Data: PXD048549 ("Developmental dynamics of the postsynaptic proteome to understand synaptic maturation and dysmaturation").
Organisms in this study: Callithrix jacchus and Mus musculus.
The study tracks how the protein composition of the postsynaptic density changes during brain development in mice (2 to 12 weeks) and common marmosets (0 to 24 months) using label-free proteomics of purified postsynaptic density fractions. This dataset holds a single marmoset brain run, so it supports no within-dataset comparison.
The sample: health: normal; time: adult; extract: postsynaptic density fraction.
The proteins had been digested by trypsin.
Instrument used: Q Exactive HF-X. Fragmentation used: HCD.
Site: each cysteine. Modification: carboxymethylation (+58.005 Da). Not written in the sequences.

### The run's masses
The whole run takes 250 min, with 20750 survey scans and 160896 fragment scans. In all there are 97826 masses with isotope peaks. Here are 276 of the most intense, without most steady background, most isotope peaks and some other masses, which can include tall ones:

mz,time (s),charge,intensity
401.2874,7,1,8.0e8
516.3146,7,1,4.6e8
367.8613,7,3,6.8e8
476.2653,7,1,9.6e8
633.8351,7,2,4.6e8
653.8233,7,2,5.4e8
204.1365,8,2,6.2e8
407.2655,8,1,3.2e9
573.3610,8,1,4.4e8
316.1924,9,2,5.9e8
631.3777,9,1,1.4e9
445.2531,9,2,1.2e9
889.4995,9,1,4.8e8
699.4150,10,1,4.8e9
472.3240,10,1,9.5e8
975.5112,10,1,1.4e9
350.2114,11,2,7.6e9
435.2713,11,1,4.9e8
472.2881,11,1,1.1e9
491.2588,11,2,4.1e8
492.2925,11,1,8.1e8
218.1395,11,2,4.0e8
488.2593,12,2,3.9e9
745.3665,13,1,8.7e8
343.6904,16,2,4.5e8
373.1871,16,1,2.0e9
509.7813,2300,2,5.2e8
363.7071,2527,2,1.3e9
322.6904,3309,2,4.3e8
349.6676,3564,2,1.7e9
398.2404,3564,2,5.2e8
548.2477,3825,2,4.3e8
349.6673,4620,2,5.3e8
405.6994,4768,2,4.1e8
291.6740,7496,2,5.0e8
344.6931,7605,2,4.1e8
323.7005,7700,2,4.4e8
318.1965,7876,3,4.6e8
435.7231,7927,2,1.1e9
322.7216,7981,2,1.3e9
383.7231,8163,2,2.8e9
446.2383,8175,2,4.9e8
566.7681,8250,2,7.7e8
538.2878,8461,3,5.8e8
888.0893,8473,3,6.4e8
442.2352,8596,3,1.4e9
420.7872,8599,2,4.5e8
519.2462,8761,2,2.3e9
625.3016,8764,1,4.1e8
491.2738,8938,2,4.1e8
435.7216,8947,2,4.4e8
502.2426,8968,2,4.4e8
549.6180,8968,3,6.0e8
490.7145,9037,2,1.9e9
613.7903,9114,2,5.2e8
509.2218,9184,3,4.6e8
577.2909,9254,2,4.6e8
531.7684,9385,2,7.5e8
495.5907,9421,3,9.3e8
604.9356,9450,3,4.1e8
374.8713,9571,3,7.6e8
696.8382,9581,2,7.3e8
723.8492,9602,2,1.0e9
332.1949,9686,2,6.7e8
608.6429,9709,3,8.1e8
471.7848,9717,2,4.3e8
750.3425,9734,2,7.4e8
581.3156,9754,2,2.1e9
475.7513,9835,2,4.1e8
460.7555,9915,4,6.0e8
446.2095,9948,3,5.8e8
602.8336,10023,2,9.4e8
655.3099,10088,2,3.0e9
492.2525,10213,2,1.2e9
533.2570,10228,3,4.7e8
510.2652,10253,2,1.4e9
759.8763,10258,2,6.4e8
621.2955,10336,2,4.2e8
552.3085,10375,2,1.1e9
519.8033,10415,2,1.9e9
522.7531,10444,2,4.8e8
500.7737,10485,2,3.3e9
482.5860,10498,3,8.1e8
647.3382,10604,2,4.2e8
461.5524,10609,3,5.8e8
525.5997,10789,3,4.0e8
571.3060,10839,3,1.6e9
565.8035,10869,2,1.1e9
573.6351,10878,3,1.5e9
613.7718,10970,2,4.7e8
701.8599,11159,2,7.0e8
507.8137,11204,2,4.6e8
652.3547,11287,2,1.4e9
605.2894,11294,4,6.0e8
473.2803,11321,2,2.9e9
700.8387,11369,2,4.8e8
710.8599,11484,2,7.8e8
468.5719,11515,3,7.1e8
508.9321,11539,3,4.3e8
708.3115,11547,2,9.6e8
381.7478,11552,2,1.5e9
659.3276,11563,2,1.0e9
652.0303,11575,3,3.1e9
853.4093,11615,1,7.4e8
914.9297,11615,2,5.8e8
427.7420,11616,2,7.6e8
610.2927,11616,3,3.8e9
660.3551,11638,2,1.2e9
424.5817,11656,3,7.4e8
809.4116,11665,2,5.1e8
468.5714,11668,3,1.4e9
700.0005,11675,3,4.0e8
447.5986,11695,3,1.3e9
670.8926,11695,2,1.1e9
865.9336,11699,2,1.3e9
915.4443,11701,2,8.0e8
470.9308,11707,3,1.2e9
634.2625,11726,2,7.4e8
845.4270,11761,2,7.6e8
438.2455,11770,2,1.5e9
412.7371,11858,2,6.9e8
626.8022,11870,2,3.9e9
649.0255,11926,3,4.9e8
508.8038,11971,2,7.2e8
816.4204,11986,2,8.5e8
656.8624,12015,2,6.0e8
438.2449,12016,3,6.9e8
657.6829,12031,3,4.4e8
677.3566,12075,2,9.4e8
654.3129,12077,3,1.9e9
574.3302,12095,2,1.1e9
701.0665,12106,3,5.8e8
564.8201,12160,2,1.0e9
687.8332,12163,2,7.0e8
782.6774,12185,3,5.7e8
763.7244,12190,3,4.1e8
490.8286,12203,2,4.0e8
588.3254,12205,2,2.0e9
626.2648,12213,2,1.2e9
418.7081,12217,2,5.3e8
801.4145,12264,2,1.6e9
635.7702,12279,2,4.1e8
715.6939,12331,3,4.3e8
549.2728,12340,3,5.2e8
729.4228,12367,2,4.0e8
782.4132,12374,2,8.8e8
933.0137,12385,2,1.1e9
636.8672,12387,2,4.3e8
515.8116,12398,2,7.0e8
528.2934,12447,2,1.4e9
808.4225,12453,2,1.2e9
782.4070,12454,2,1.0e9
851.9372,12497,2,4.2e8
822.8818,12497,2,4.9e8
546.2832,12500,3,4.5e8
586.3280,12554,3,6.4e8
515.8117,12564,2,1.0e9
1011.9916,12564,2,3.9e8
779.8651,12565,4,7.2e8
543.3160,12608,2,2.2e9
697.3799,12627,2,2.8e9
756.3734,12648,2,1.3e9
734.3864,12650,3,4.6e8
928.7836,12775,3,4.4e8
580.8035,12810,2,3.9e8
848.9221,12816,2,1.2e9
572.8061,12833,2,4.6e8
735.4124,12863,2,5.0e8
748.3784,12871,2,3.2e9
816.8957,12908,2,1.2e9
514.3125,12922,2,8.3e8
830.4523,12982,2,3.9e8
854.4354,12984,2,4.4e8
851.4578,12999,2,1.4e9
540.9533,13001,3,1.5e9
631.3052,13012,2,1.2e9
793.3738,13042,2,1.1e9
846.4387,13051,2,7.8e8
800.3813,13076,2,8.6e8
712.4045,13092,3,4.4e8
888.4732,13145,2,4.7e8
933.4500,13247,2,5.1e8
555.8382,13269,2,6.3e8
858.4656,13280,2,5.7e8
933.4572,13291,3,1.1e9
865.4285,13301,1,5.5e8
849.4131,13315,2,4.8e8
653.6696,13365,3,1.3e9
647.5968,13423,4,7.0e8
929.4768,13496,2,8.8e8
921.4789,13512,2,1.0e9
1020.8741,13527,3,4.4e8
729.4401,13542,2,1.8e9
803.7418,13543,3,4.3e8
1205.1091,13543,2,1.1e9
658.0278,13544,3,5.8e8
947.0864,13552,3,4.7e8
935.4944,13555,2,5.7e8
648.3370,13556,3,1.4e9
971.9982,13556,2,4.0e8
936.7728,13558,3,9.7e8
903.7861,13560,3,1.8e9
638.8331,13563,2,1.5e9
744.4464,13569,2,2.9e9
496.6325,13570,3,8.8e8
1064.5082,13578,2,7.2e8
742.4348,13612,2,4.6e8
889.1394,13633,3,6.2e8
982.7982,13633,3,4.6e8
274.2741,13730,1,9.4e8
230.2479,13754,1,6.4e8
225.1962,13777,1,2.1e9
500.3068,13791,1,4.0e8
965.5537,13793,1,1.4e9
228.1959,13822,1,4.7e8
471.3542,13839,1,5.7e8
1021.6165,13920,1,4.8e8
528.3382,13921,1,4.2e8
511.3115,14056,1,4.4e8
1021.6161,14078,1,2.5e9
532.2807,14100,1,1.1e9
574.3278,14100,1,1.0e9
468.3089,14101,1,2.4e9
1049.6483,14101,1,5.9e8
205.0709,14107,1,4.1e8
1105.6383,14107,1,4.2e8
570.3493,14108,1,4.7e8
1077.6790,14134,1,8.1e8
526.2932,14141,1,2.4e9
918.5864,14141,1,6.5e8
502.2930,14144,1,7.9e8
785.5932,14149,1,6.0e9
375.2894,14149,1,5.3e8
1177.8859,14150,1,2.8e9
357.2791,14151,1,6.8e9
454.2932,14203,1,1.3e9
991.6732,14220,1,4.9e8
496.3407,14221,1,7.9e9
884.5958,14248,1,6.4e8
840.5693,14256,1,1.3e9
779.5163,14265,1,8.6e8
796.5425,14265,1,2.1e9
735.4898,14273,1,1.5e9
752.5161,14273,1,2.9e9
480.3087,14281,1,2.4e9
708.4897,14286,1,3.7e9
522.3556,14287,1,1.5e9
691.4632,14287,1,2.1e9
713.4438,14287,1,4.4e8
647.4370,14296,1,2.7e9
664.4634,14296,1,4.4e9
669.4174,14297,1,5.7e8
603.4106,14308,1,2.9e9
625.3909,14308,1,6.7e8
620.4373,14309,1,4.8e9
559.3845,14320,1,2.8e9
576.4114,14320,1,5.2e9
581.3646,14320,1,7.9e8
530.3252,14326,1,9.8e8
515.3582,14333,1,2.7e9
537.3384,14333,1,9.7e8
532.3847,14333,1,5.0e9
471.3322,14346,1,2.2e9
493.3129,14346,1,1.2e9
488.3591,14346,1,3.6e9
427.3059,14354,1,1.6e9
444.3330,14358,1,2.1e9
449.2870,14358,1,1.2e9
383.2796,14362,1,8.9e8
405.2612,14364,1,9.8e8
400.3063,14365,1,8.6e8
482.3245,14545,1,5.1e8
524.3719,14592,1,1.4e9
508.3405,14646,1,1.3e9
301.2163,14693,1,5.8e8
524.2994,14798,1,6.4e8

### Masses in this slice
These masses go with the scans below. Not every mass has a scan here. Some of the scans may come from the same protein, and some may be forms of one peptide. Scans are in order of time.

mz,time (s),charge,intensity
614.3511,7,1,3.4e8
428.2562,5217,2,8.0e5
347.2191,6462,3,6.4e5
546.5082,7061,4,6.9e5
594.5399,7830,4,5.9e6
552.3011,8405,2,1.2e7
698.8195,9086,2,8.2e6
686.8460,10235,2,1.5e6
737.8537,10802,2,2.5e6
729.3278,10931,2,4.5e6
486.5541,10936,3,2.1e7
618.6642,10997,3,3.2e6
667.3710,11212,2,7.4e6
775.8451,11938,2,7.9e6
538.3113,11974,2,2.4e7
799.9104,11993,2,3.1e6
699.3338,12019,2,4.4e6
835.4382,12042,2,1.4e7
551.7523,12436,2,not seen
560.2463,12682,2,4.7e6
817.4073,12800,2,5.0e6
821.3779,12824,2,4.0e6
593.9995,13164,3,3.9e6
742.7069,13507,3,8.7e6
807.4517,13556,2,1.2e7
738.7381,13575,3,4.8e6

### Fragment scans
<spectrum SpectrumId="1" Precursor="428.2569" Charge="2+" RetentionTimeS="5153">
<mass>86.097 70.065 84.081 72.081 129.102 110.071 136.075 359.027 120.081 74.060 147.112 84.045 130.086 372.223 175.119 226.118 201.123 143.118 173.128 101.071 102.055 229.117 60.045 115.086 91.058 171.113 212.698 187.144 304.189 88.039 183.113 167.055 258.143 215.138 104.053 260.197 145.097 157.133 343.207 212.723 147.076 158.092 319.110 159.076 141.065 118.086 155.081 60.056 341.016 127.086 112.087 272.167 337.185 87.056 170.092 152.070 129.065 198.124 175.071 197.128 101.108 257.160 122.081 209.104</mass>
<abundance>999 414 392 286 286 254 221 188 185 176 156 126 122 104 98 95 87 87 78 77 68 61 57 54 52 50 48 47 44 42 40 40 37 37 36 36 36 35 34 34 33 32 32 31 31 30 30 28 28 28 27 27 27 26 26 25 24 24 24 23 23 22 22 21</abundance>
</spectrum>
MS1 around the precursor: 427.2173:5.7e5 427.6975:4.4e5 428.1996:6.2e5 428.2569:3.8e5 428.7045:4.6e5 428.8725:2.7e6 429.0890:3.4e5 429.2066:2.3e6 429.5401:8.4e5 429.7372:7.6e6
Fragment assignments:
70.065: Imm-P
74.060: a1+
84.045: Imm-Q-NH3
86.097: Imm-L/I
101.071: Imm-Q
112.087: Imm-R-NH3
158.092: y1-NH3+
175.119: y1+
187.144: a2+
197.128: b2-H2O+
215.138: b2+
272.167: y2+
343.207: y3+
Candidates:
1. TILGQAPR 0.50

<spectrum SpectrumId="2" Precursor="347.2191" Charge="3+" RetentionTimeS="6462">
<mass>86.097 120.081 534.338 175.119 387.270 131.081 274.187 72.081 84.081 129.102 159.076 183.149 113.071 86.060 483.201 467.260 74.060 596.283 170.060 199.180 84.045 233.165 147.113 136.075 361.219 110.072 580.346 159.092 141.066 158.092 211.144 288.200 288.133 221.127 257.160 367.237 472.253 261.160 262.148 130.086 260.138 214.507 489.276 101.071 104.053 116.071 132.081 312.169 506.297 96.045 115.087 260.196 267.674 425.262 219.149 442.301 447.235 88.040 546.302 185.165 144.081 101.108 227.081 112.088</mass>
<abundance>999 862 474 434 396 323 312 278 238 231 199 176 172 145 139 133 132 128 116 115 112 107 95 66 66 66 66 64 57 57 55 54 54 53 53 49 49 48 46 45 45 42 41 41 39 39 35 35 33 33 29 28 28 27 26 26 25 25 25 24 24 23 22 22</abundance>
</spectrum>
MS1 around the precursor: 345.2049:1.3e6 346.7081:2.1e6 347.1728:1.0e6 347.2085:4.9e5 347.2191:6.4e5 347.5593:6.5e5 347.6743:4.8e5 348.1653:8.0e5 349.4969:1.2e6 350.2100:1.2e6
Fragment assignments: no assignments
Candidates: no confident match

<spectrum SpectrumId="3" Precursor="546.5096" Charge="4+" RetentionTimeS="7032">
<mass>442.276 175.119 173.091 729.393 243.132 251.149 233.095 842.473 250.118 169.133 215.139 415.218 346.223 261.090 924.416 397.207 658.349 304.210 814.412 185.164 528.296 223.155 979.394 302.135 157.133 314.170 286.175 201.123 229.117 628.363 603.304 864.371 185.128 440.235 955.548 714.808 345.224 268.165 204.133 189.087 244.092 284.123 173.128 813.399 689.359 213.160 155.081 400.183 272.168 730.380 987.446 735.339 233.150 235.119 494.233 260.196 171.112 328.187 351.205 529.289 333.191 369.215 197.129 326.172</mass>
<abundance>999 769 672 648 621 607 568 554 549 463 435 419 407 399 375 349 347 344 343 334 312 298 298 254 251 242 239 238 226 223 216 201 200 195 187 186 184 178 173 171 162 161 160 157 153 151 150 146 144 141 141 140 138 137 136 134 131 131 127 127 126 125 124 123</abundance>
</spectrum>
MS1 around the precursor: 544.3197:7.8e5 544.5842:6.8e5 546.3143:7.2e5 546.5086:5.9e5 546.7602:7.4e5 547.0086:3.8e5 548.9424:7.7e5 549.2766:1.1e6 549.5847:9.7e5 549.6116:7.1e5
Fragment assignments:
173.091: b3++
175.119: y1+
189.087: a2+
345.224: y3+
442.276: y4+
658.349: y6+
714.808: b13++
Candidates:
1. SEKPHDGDRDGSFPSEPGLR 0.90

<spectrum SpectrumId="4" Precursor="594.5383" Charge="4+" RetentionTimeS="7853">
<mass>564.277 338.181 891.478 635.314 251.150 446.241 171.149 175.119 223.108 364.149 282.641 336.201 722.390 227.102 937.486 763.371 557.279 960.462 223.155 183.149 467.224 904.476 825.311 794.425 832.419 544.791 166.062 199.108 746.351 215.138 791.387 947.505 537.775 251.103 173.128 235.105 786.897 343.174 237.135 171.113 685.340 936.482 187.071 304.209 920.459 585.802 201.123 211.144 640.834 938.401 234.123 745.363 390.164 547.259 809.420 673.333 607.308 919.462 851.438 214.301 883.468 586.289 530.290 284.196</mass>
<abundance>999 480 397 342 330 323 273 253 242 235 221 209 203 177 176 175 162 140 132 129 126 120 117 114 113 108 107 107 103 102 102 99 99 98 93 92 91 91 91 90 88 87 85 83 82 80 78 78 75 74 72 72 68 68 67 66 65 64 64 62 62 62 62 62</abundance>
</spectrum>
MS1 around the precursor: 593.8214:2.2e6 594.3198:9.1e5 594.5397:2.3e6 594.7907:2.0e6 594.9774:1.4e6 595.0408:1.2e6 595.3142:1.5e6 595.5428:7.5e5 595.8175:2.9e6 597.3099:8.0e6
Fragment assignments: no assignments
Candidates: no reliable match

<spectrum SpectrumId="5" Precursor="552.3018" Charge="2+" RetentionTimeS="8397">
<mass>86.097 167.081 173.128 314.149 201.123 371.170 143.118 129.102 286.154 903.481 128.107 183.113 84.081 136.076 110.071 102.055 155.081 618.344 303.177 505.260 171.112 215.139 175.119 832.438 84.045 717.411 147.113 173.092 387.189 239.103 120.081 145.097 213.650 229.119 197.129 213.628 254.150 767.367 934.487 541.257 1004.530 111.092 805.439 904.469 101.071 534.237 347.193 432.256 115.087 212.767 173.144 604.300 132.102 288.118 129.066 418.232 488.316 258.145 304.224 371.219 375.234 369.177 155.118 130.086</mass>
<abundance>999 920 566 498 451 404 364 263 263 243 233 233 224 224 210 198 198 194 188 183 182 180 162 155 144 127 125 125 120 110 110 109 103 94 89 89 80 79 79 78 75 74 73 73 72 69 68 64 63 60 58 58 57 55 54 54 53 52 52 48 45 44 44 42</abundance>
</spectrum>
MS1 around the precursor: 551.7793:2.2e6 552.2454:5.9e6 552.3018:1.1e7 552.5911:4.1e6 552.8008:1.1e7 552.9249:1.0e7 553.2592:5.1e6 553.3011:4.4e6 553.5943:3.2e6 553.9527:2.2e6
Fragment assignments:
84.045: Imm-E-H2O
84.081: Imm-K-NH3
86.097: Imm-L/I
102.055: Imm-E
129.102: y1-H2O+
130.086: y1-NH3+
147.113: y1+
173.128: a2+
183.113: b2-H2O+
201.123: b2+
254.150: b3-H2O+
258.145: y2-H2O+
288.118: TAD internal
347.193: y3+
369.177: b4-H2O+
387.189: b4+
418.232: y4+
505.260: y5+
618.344: y6+
717.411: y7+
832.438: y8+
903.481: y9+
1004.530: y10+
Candidates:
1. VTADVISAAEK 0.99

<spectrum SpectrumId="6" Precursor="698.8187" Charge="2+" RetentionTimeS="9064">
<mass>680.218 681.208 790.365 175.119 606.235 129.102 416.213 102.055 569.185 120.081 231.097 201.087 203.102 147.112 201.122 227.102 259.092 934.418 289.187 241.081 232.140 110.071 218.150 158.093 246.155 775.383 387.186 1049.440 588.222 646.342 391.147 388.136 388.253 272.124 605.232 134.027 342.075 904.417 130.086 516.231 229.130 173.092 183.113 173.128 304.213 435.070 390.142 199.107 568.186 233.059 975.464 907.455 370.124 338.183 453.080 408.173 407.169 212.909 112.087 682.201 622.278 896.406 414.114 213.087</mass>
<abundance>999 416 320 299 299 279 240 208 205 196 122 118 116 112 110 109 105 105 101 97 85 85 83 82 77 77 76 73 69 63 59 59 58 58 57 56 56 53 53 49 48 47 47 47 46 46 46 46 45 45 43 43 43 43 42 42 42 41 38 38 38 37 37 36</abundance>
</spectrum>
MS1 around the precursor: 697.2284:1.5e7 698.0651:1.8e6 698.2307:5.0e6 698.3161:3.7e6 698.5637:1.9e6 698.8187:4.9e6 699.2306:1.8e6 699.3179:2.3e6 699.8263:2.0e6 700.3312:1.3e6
Fragment assignments:
112.087: Imm-R-NH3
120.081: Imm-F
158.093: y1-NH3+
173.128: a2+
175.119: y1+
183.113: b2-H2O+
201.122: b2+
232.140: y2+
391.147: SSTD internal
622.278: y6+
790.365: y8+
934.418: y10+
1049.440: y11+
Candidates:
1. LSFDGSPASSTDGR 0.99
Probably mixed in: EVKEEEAEEKEEEPEAEEEEVAAK, charge 4, m/z 698.07; its peaks: y1+ 147.112, y2+ 218.150, y3+ 289.187, y4+ 388.253, y6+ 646.342, y7+ 775.383, y8+ 904.417, y9+ 975.464

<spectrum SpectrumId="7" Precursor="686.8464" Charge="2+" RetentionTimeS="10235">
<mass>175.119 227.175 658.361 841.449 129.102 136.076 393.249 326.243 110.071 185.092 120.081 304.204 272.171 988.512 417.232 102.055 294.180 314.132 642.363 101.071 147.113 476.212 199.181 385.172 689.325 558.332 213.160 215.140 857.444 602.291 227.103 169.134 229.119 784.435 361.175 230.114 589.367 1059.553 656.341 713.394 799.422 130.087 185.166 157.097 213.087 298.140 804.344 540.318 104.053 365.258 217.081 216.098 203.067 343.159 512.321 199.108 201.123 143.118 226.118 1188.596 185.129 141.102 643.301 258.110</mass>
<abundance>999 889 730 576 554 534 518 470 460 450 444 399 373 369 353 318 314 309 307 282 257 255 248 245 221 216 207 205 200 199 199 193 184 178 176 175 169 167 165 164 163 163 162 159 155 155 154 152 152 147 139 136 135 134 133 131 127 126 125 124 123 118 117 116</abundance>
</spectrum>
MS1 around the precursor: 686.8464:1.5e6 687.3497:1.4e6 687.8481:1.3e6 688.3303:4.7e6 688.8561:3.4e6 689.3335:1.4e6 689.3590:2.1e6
Fragment assignments:
101.071: Imm-Q
102.055: Imm-E
120.081: Imm-F
157.097: a2+
175.119: y1+
185.092: b2+
298.140: PEA internal
314.132: b3+
385.172: b4+
642.363: y5+
713.394: y6+
784.435: y7+
841.449: y8+
988.512: y9+
1059.553: y10+
1188.596: y11+
Candidates:
1. SPEAFGAAPLQER 0.99

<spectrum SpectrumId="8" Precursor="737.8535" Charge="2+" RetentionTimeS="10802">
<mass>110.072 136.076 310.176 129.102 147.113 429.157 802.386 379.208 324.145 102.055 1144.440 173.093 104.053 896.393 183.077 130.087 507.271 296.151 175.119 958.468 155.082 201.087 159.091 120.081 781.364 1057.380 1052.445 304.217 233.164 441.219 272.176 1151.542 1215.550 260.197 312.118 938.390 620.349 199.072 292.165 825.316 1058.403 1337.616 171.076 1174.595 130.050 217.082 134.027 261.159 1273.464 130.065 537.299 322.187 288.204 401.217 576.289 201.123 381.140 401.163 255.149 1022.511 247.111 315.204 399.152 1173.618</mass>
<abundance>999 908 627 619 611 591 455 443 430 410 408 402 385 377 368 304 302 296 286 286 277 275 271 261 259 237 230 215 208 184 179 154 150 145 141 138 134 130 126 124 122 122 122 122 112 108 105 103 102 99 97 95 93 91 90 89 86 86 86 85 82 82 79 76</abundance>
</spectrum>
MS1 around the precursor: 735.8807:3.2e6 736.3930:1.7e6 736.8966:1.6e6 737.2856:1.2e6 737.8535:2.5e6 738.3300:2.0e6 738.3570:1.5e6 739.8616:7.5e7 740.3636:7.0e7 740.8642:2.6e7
Fragment assignments:
102.055: Imm-E
110.072: Imm-H
129.102: y1-H2O+
130.087: y1-NH3+
136.076: Imm-Y
147.113: y1+
159.091: Imm-W
260.197: y2+
296.151: a2+
324.145: b2+
537.299: y4+
576.289: y9++
825.316: b6+
938.390: b7+
1022.511: y8+
1052.445: b8+
1151.542: y9+
1337.616: y10+
Candidates:
1. HWENEELNYIK 0.99

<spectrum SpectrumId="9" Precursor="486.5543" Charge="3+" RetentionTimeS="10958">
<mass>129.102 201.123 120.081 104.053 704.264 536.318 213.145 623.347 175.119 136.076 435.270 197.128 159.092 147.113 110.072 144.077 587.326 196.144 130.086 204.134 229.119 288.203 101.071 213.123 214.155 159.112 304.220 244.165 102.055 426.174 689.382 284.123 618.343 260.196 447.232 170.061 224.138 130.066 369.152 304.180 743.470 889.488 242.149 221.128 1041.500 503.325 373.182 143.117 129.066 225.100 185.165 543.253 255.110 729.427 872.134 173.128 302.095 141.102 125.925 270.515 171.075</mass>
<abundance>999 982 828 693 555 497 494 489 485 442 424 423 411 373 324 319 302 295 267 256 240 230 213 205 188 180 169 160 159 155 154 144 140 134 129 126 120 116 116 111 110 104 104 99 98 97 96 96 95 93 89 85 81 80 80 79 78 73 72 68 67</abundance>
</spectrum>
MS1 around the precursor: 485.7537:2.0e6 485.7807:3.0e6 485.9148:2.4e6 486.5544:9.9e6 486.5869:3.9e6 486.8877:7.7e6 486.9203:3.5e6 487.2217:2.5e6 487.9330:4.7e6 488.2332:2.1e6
Fragment assignments:
104.053: Imm-M
110.072: Imm-H
120.081: Imm-F
136.076: Imm-Y
175.119: y1+
288.203: y2+
369.152: b4+
426.174: b5+
435.270: y3+
536.318: y4+
623.347: y5+
704.264: b7+
Candidates:
1. SGSHGYDMSTFIR 0.99

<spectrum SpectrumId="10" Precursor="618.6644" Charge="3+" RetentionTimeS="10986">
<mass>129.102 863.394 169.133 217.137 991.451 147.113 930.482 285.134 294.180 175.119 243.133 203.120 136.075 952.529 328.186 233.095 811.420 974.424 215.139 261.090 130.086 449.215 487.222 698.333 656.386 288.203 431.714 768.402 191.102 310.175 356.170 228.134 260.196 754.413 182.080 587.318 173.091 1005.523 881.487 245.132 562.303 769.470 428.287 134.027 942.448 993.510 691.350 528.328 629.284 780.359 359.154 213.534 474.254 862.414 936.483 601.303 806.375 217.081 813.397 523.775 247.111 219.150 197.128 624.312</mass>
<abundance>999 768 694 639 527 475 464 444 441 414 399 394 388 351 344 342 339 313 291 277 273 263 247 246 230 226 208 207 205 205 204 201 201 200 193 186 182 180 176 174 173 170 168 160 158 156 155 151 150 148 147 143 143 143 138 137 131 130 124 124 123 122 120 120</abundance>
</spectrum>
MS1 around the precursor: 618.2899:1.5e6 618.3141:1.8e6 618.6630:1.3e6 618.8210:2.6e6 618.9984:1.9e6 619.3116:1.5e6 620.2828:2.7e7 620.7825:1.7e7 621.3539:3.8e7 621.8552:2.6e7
Fragment assignments:
129.102: y1-H2O+
130.086: y1-NH3+
147.113: y1+
528.328: y4+
656.386: y5+
698.333: b6+
769.470: y6+
811.420: b7+
930.482: y7+
Candidates:
1. KPEDEVLICIQQRPK 0.90
Probably mixed in: MVNHFIAEFK, charge 2, m/z 618.32; its peaks: y2+ 294.180, b5+ 629.284, y6+ 754.413, b8+ 942.448, y8+ 1005.523

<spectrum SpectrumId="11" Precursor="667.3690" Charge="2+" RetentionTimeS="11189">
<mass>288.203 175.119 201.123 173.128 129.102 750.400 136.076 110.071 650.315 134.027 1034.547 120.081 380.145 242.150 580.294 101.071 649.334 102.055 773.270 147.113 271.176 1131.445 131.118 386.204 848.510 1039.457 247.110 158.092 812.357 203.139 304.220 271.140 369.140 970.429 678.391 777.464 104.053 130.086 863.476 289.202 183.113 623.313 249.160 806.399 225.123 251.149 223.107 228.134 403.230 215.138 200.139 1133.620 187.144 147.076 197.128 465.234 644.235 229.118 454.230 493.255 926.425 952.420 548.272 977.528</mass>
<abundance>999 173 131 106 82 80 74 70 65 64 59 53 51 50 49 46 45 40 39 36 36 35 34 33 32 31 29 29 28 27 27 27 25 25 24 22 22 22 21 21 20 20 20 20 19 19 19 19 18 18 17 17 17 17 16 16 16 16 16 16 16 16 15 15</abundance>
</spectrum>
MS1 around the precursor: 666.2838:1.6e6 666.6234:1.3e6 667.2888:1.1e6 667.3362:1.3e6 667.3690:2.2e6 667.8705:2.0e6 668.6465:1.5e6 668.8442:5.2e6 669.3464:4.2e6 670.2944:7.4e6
Fragment assignments:
129.102: y1-H2O+
130.086: y1-NH3+
147.113: y1+
173.128: a2+
183.113: b2-H2O+
201.123: b2+
454.230: b5-NH3+
580.294: y6+
750.400: y8+
863.476: y9+
977.528: y10+
1034.547: y11+
1133.620: y12+
Candidates:
1. SLVGNLGISGTTSK 0.99

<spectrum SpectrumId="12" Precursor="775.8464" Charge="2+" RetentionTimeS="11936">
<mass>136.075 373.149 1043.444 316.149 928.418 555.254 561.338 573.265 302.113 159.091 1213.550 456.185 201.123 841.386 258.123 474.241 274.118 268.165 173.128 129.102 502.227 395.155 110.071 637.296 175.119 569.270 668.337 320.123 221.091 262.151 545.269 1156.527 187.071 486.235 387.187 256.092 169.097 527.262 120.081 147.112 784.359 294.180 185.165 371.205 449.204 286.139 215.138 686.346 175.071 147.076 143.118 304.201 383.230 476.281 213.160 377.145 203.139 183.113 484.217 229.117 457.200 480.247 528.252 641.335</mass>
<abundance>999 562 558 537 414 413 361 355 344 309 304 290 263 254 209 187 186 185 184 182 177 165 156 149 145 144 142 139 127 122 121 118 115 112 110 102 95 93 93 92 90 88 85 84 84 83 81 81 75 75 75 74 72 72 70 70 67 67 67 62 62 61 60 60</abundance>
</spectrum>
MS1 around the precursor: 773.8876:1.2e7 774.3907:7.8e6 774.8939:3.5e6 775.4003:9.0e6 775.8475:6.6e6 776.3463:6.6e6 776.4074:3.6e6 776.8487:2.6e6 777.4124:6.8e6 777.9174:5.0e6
Fragment assignments:
120.081: Imm-F
136.075: Imm-Y
147.076: a2+
175.071: b2+
175.119: y1+
262.151: y2+
286.139: GLD internal
316.149: LDS internal
320.123: b3-H2O+
377.145: b4-H2O+
395.155: b4+
449.204: YGLD internal
476.281: y4+
637.296: y5+
784.359: y6+
841.386: y7+
928.418: y8+
1043.444: y9+
1156.527: y10+
1213.550: y11+
Candidates:
1. SSYGLDSGFCTISR 0.99

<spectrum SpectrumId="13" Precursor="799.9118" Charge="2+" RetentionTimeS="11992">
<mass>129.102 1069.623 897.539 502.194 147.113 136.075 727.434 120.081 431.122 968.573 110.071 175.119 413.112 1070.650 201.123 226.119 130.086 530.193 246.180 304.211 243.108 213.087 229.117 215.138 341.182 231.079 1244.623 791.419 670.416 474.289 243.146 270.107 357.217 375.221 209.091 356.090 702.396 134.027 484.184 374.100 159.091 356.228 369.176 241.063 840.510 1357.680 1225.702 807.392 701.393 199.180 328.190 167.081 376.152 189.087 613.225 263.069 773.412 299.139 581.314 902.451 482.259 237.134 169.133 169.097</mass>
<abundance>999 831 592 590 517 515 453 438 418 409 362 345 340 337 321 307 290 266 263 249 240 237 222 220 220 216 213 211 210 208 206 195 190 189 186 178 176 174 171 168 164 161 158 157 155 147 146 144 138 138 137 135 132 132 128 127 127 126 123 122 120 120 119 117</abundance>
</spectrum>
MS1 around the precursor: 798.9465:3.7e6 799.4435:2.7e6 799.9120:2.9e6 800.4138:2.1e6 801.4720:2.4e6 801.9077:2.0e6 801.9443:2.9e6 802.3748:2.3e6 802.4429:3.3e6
Fragment assignments:
129.102: y1-H2O+
130.086: y1-NH3+
134.027: a1+
147.113: y1+
201.123: VT internal
213.087: PN(+0.98) internal
229.117: VE internal
231.079: a2+
241.063: b2-H2O+
246.180: y2+
270.107: PN(+0.98)G internal
356.090: b3-H2O+
357.217: y3-H2O+
369.176: PN(+0.98)GV internal
374.100: b3+
375.221: y3+
413.112: b4-H2O+
431.122: b4+
474.289: y4+
502.194: a5+
530.193: b5+
613.225: b6-H2O+
670.416: y6+
727.434: y7+
840.510: y8+
897.539: y9+
968.573: y10+
1069.623: y11+
1225.702: y13+
Candidates:
1. CPN(+0.98)GVTAGLGPVVEVK 0.98

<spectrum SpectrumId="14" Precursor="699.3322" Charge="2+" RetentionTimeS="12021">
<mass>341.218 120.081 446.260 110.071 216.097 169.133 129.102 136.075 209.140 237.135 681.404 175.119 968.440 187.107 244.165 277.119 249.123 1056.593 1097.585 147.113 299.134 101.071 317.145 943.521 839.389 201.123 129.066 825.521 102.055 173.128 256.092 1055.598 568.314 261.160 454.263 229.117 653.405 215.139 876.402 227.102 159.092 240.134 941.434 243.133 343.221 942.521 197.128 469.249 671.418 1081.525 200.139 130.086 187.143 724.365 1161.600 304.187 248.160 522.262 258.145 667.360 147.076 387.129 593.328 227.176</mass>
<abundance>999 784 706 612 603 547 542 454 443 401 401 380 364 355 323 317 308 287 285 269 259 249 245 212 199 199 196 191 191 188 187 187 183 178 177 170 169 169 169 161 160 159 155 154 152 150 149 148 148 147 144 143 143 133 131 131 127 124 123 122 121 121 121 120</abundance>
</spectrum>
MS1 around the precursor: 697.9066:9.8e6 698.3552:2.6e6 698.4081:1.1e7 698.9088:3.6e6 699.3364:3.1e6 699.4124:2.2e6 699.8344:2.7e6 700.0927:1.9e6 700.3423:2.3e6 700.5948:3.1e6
Fragment assignments:
102.055: Imm-E
120.081: Imm-F
129.102: y1-H2O+
130.086: y1-NH3+
147.113: y1+
216.097: b2+
248.160: y2+
299.134: b3-H2O+
317.145: b3+
446.260: y4+
593.328: y5+
724.365: y6+
839.389: y7+
968.440: y8+
1081.525: y9+
Candidates:
1. TNTLEDMFPTTK 0.99

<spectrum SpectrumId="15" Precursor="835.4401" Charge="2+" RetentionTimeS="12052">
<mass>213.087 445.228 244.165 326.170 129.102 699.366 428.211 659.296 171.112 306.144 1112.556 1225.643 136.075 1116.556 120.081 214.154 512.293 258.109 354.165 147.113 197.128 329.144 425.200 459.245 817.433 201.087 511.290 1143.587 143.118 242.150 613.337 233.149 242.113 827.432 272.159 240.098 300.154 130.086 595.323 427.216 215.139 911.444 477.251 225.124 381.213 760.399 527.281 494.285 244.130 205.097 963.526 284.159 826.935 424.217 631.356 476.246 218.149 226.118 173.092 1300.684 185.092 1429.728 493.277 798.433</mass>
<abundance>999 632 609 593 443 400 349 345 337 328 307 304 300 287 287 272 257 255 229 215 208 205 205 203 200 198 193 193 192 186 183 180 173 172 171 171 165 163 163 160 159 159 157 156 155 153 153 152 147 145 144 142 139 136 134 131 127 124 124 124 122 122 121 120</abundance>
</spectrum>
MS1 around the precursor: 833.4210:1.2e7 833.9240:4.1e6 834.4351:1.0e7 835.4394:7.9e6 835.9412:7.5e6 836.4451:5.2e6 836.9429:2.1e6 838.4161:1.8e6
Fragment assignments:
143.118: a2+
171.112: b2+
215.139: y2-H2O+
233.149: y2+
272.159: a3+
300.154: b3+
326.170: DIP internal
329.144: AEQ internal
427.216: y4-H2O+
428.211: b4+
445.228: y4+
527.281: b5+
1112.556: b11+
1143.587: y11+
1225.643: b12+
Candidates:
1. VAEQVGIDKGDIPDLT 0.85

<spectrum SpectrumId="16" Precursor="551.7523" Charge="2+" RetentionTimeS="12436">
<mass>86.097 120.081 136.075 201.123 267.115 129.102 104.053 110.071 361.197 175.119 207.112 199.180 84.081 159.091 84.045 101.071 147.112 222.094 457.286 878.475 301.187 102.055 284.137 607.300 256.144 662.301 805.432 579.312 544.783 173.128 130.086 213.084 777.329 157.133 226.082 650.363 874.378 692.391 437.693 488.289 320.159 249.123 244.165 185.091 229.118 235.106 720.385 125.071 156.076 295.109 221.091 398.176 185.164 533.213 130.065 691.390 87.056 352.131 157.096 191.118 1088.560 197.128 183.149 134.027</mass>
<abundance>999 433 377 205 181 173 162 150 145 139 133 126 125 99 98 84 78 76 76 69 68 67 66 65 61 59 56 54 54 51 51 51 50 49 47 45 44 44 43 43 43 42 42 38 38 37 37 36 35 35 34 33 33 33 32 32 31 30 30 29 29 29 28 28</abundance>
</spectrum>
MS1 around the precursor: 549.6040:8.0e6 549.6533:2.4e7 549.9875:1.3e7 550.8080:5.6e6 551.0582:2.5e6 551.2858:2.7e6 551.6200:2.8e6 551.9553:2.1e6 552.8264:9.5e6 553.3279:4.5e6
Fragment assignments:
86.097: Imm-L/I
159.091: Imm-W
175.119: y1+
201.123: a2+
229.118: b2+
361.197: y2+
437.693: y6++
662.301: y4+
777.329: y5+
874.378: y6+
Candidates:
1. DLPDWDWR 0.99

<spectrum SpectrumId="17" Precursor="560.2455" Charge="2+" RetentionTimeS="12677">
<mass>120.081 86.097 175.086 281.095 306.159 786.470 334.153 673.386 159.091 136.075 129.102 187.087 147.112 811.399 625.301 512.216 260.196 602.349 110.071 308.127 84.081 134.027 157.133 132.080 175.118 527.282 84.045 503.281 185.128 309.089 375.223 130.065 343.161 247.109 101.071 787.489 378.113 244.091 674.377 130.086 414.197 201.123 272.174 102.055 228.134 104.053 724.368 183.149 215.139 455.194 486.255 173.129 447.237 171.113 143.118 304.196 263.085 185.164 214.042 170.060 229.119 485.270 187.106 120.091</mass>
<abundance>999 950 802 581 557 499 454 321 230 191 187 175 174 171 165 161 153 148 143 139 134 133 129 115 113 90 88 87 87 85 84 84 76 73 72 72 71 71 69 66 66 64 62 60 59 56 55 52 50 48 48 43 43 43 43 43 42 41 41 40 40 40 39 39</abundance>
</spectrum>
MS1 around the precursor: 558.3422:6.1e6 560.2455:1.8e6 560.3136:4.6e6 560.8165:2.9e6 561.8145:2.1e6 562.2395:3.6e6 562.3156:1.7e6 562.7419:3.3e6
Fragment assignments:
84.081: Imm-K-NH3
86.097: Imm-L/I
120.081: Imm-F
129.102: y1-H2O+
130.086: y1-NH3+
134.027: a1+
147.112: y1+
281.095: a2+
308.127: y2+
309.089: b2+
378.113: b3-H2O+
455.194: y3+
512.216: y4+
625.301: y5+
724.368: y6+
811.399: y7+
Candidates:
1. CFSVLGFCK 0.99
Probably mixed in: FWLAVQDLK, charge 2, m/z 560.31; its peaks: y2+ 260.196, b2+ 334.153, y3+ 375.223, b3+ 447.237, y4+ 503.281, y5+ 602.349, y6+ 673.386, y7+ 786.470

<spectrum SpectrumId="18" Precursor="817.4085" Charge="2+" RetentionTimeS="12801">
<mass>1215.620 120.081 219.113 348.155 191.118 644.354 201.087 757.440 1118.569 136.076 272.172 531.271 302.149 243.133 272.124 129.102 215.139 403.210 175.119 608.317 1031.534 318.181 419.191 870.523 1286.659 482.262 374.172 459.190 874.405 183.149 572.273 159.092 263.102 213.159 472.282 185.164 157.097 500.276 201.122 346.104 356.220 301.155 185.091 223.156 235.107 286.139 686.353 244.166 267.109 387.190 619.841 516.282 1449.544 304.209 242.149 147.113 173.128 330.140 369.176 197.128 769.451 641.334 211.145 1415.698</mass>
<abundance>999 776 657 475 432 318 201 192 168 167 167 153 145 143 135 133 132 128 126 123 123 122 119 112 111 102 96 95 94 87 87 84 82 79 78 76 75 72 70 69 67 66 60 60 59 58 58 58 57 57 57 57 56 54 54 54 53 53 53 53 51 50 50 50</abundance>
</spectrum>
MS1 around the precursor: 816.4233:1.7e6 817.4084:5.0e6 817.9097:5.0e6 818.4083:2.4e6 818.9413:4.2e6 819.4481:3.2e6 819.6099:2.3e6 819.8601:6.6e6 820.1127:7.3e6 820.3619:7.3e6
Fragment assignments:
120.081: Imm-F
157.097: PS-CO internal
175.119: y1+
185.091: PS internal
191.118: a2+
201.087: AE internal
219.113: b2+
242.149: IQ internal
272.124: AEA internal
272.172: y2+
346.104: PSC internal
348.155: b3+
369.176: AEAP internal
403.210: y3+
419.191: b4+
459.190: PSCL internal
531.271: y4+
572.273: PSCLI internal
608.317: y10++
644.354: y5+
757.440: y6+
870.523: y7+
1031.534: y8+
1118.569: y9+
1215.620: y10+
1286.659: y11+
1415.698: y12+
Candidates:
1. FAEAPSCLIIQMPR 0.99

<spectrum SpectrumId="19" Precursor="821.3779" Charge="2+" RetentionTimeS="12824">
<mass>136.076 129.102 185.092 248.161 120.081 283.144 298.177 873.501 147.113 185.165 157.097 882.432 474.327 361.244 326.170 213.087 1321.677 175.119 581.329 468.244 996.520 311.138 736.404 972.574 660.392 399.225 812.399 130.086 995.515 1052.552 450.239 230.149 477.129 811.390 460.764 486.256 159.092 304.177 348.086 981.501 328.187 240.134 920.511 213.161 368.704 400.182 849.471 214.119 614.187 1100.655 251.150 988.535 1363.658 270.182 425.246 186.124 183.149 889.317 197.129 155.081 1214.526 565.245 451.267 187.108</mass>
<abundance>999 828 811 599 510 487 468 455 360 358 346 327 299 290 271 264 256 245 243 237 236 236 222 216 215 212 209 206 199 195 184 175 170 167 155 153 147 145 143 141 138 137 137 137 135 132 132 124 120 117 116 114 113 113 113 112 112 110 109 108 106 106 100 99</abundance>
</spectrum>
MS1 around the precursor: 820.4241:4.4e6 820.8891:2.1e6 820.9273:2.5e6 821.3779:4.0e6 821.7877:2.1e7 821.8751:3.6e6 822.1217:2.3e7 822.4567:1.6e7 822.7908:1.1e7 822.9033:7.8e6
Fragment assignments:
120.081: Imm-F
129.102: y1-H2O+
130.086: y1-NH3+
147.113: y1+
348.086: b3+
477.129: b4+
882.432: y7+
981.501: y8+
1052.552: y9+
Candidates:
1. CGEEIAVQFVDM(+15.99)VK 0.90

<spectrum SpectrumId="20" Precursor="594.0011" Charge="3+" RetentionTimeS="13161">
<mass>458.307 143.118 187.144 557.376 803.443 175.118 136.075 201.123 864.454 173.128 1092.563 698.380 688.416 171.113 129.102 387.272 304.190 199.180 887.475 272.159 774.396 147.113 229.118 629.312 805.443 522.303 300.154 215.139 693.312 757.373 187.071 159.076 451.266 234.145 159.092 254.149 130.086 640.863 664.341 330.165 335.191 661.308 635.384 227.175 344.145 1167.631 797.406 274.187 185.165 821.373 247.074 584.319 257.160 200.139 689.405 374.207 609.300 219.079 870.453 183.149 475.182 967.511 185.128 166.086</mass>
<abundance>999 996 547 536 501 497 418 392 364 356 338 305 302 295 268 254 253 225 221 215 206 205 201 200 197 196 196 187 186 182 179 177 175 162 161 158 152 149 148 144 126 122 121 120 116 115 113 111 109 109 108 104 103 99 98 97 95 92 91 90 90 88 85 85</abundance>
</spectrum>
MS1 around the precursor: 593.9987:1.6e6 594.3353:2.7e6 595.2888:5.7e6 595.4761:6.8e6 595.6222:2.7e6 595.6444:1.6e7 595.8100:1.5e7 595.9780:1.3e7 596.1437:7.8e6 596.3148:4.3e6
Fragment assignments:
173.128: a2+
175.118: y1+
201.123: b2+
257.160: y2-NH3+
274.187: y2+
344.145: DLD internal
387.272: y3+
451.266: b4+
458.307: y4+
475.182: DLDM internal
522.303: b5+
557.376: y5+
635.384: b6+
688.416: y6+
803.443: y7+
864.454: b8+
1092.563: b10+
Candidates:
1. SLIHALNDLDMVAIVR 0.99

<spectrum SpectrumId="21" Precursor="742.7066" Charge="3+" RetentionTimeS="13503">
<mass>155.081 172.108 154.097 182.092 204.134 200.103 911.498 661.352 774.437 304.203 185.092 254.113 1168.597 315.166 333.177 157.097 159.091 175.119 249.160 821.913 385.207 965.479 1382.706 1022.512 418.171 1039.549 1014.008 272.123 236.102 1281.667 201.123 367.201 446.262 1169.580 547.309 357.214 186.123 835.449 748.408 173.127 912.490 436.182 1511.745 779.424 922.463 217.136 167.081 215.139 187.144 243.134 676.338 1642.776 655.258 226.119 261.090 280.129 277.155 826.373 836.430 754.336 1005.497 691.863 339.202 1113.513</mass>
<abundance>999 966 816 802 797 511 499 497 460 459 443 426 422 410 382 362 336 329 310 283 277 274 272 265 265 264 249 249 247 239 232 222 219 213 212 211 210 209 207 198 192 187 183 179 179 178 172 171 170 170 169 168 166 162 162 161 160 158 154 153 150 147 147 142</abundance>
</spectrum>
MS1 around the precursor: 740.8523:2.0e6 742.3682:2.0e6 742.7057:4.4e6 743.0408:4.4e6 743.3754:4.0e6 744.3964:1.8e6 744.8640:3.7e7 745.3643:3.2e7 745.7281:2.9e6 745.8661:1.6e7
Fragment assignments:
157.097: PS-CO internal
167.081: PS-H2O internal
172.108: a2+
173.127: SL-CO internal
182.092: b2-H2O+
185.092: PS internal
186.123: y2-H2O+
187.144: TL-CO internal
200.103: b2+
201.123: SL internal
204.134: y2+
215.139: TL internal
243.134: LE internal
254.113: PSS-H2O internal
261.090: ME internal
272.123: PSS internal
280.129: b3-NH3+
315.166: y3-H2O+
333.177: y3+
385.207: PSSL internal
446.262: y4+
547.309: y5+
661.352: y6+
676.338: y18+++
691.863: y12++
774.437: y7+
821.913: y14++
826.373: b8-H2O+
911.498: y8+
965.479: y17++
1005.497: y18-NH3++
1014.008: y18++
1022.512: y9-NH3+
1039.549: y9+
1168.597: y10+
1281.667: y11+
1382.706: y12+
1511.745: y13+
Candidates:
1. QAPSSLMETLEQHLNTLEGK 0.99

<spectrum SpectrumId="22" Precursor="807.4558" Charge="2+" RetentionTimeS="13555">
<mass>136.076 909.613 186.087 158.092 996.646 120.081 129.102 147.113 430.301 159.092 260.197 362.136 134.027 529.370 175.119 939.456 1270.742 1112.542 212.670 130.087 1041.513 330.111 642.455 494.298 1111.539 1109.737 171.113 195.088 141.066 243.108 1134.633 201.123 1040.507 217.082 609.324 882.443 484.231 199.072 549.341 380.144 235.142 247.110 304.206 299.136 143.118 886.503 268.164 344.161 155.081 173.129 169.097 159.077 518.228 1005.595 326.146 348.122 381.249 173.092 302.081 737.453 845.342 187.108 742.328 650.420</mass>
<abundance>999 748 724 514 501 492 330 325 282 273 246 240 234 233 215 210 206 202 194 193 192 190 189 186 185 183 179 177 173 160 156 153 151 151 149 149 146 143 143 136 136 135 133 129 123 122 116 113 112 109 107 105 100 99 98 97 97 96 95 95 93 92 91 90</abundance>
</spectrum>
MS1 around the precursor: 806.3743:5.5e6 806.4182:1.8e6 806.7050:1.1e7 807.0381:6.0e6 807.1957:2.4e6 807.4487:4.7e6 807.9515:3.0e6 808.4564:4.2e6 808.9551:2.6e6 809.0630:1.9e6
Fragment assignments:
129.102: y1-H2O+
130.087: y1-NH3+
147.113: y1+
158.092: a2+
186.087: b2+
243.108: b3+
260.197: y2+
268.164: PAV internal
326.146: b4-H2O+
362.136: CLS internal
381.249: PAVI internal
430.301: y4+
529.370: y5+
642.455: y6+
909.613: y9+
996.646: y10+
1109.737: y11+
1270.742: y12+
Candidates:
1. NAGTCLSPAVIVGLLK 0.90

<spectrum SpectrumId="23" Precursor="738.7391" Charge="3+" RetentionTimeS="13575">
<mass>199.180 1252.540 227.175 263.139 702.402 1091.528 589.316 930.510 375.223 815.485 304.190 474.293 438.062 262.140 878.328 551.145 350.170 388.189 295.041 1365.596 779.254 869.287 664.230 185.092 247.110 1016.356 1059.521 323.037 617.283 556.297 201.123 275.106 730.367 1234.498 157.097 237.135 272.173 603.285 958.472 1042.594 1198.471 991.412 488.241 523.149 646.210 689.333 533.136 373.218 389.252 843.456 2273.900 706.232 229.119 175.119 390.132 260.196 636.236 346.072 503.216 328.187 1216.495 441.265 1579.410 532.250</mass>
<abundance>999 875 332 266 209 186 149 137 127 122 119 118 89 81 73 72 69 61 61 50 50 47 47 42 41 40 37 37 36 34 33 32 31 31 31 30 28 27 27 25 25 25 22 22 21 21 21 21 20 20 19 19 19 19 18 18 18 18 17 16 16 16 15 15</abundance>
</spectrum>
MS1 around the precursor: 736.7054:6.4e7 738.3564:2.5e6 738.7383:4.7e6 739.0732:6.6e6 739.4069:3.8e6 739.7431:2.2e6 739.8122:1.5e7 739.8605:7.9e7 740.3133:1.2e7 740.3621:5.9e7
Fragment assignments:
175.119: y1+
272.173: y2+
373.218: y3+
389.252: b3+
488.241: y4+
617.283: y5+
730.367: y6+
843.456: y7+
958.472: y8+
1042.594: b9+
1059.521: y9+
Candidates:
1. KIFPSLELNITDLLEDTPR 0.90

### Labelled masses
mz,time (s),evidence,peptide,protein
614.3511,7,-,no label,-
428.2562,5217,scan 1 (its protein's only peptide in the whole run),TILGQAPR (only a guess),"Exoc3l1, if the peptide is right (rests on one peptide)"
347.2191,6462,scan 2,no label,-
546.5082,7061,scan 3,SEKPHDGDRDGSFPSEPGLR,CDC42EP1
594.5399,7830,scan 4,no label,-
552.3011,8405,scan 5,VTADVISAAEK,PHGDH
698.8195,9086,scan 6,LSFDGSPASSTDGR,CDC42EP1
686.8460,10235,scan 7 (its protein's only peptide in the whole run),SPEAFGAAPLQER,IBA57 (rests on one peptide)
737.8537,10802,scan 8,HWENEELNYIK,Rmnd1
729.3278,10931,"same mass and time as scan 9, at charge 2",SGSHGYDMSTFIR,Snap91
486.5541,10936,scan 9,SGSHGYDMSTFIR,Snap91
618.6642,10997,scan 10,KPEDEVLICIQQRPK,CAPN5
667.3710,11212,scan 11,SLVGNLGISGTTSK,Snap91
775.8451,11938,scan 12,SSYGLDSGFCTISR,CDC42EP1
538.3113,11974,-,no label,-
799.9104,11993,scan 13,CPN(+0.98)GVTAGLGPVVEVK,CDC42EP1
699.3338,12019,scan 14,TNTLEDMFPTTK,XRCC5
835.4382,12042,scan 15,VAEQVGIDKGDIPDLT,Snap91
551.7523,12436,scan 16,DLPDWDWR,Cyld
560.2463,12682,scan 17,CFSVLGFCK,XRCC5
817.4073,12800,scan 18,FAEAPSCLIIQMPR,Cyld
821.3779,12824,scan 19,CGEEIAVQFVDM(+15.99)VK,PHGDH
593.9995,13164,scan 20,SLIHALNDLDMVAIVR,XRCC5
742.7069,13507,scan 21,QAPSSLMETLEQHLNTLEGK,Snap91
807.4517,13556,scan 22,NAGTCLSPAVIVGLLK,PHGDH
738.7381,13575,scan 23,KIFPSLELNITDLLEDTPR,Cyld

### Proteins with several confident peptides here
- Scans 3, 6, 12 and 13: 4 peptides of CDC42 effector protein 1 (CDC42EP1, F7B9V2). These scans cover residues 138-165, 169-188 and 265-280 of its 368 residues.
- Scans 5, 19 and 22: 3 peptides of D-3-phosphoglycerate dehydrogenase (PHGDH, U3DVF2). These scans cover residues 59-69, 295-308 and 365-380 of its 533 residues.
- Scans 9, 11, 15 and 21: 4 peptides of Clathrin coat assembly protein AP180 (Snap91, Q61548, Mus musculus). These scans cover residues 113-125, 253-288 and 761-774 of its 901 residues.
- Scans 14, 17 and 20: 3 peptides of X-ray repair cross-complementing protein 5 (XRCC5, F7HTR0). These scans cover residues 399-407, 439-454 and 530-541 of its 792 residues.
- Scans 16, 18 and 23: 3 peptides of Ubiquitin carboxyl-terminal hydrolase CYLD (Cyld, Q80TQ2, Mus musculus). These scans cover residues 741-754, 764-782 and 839-846 of its 952 residues.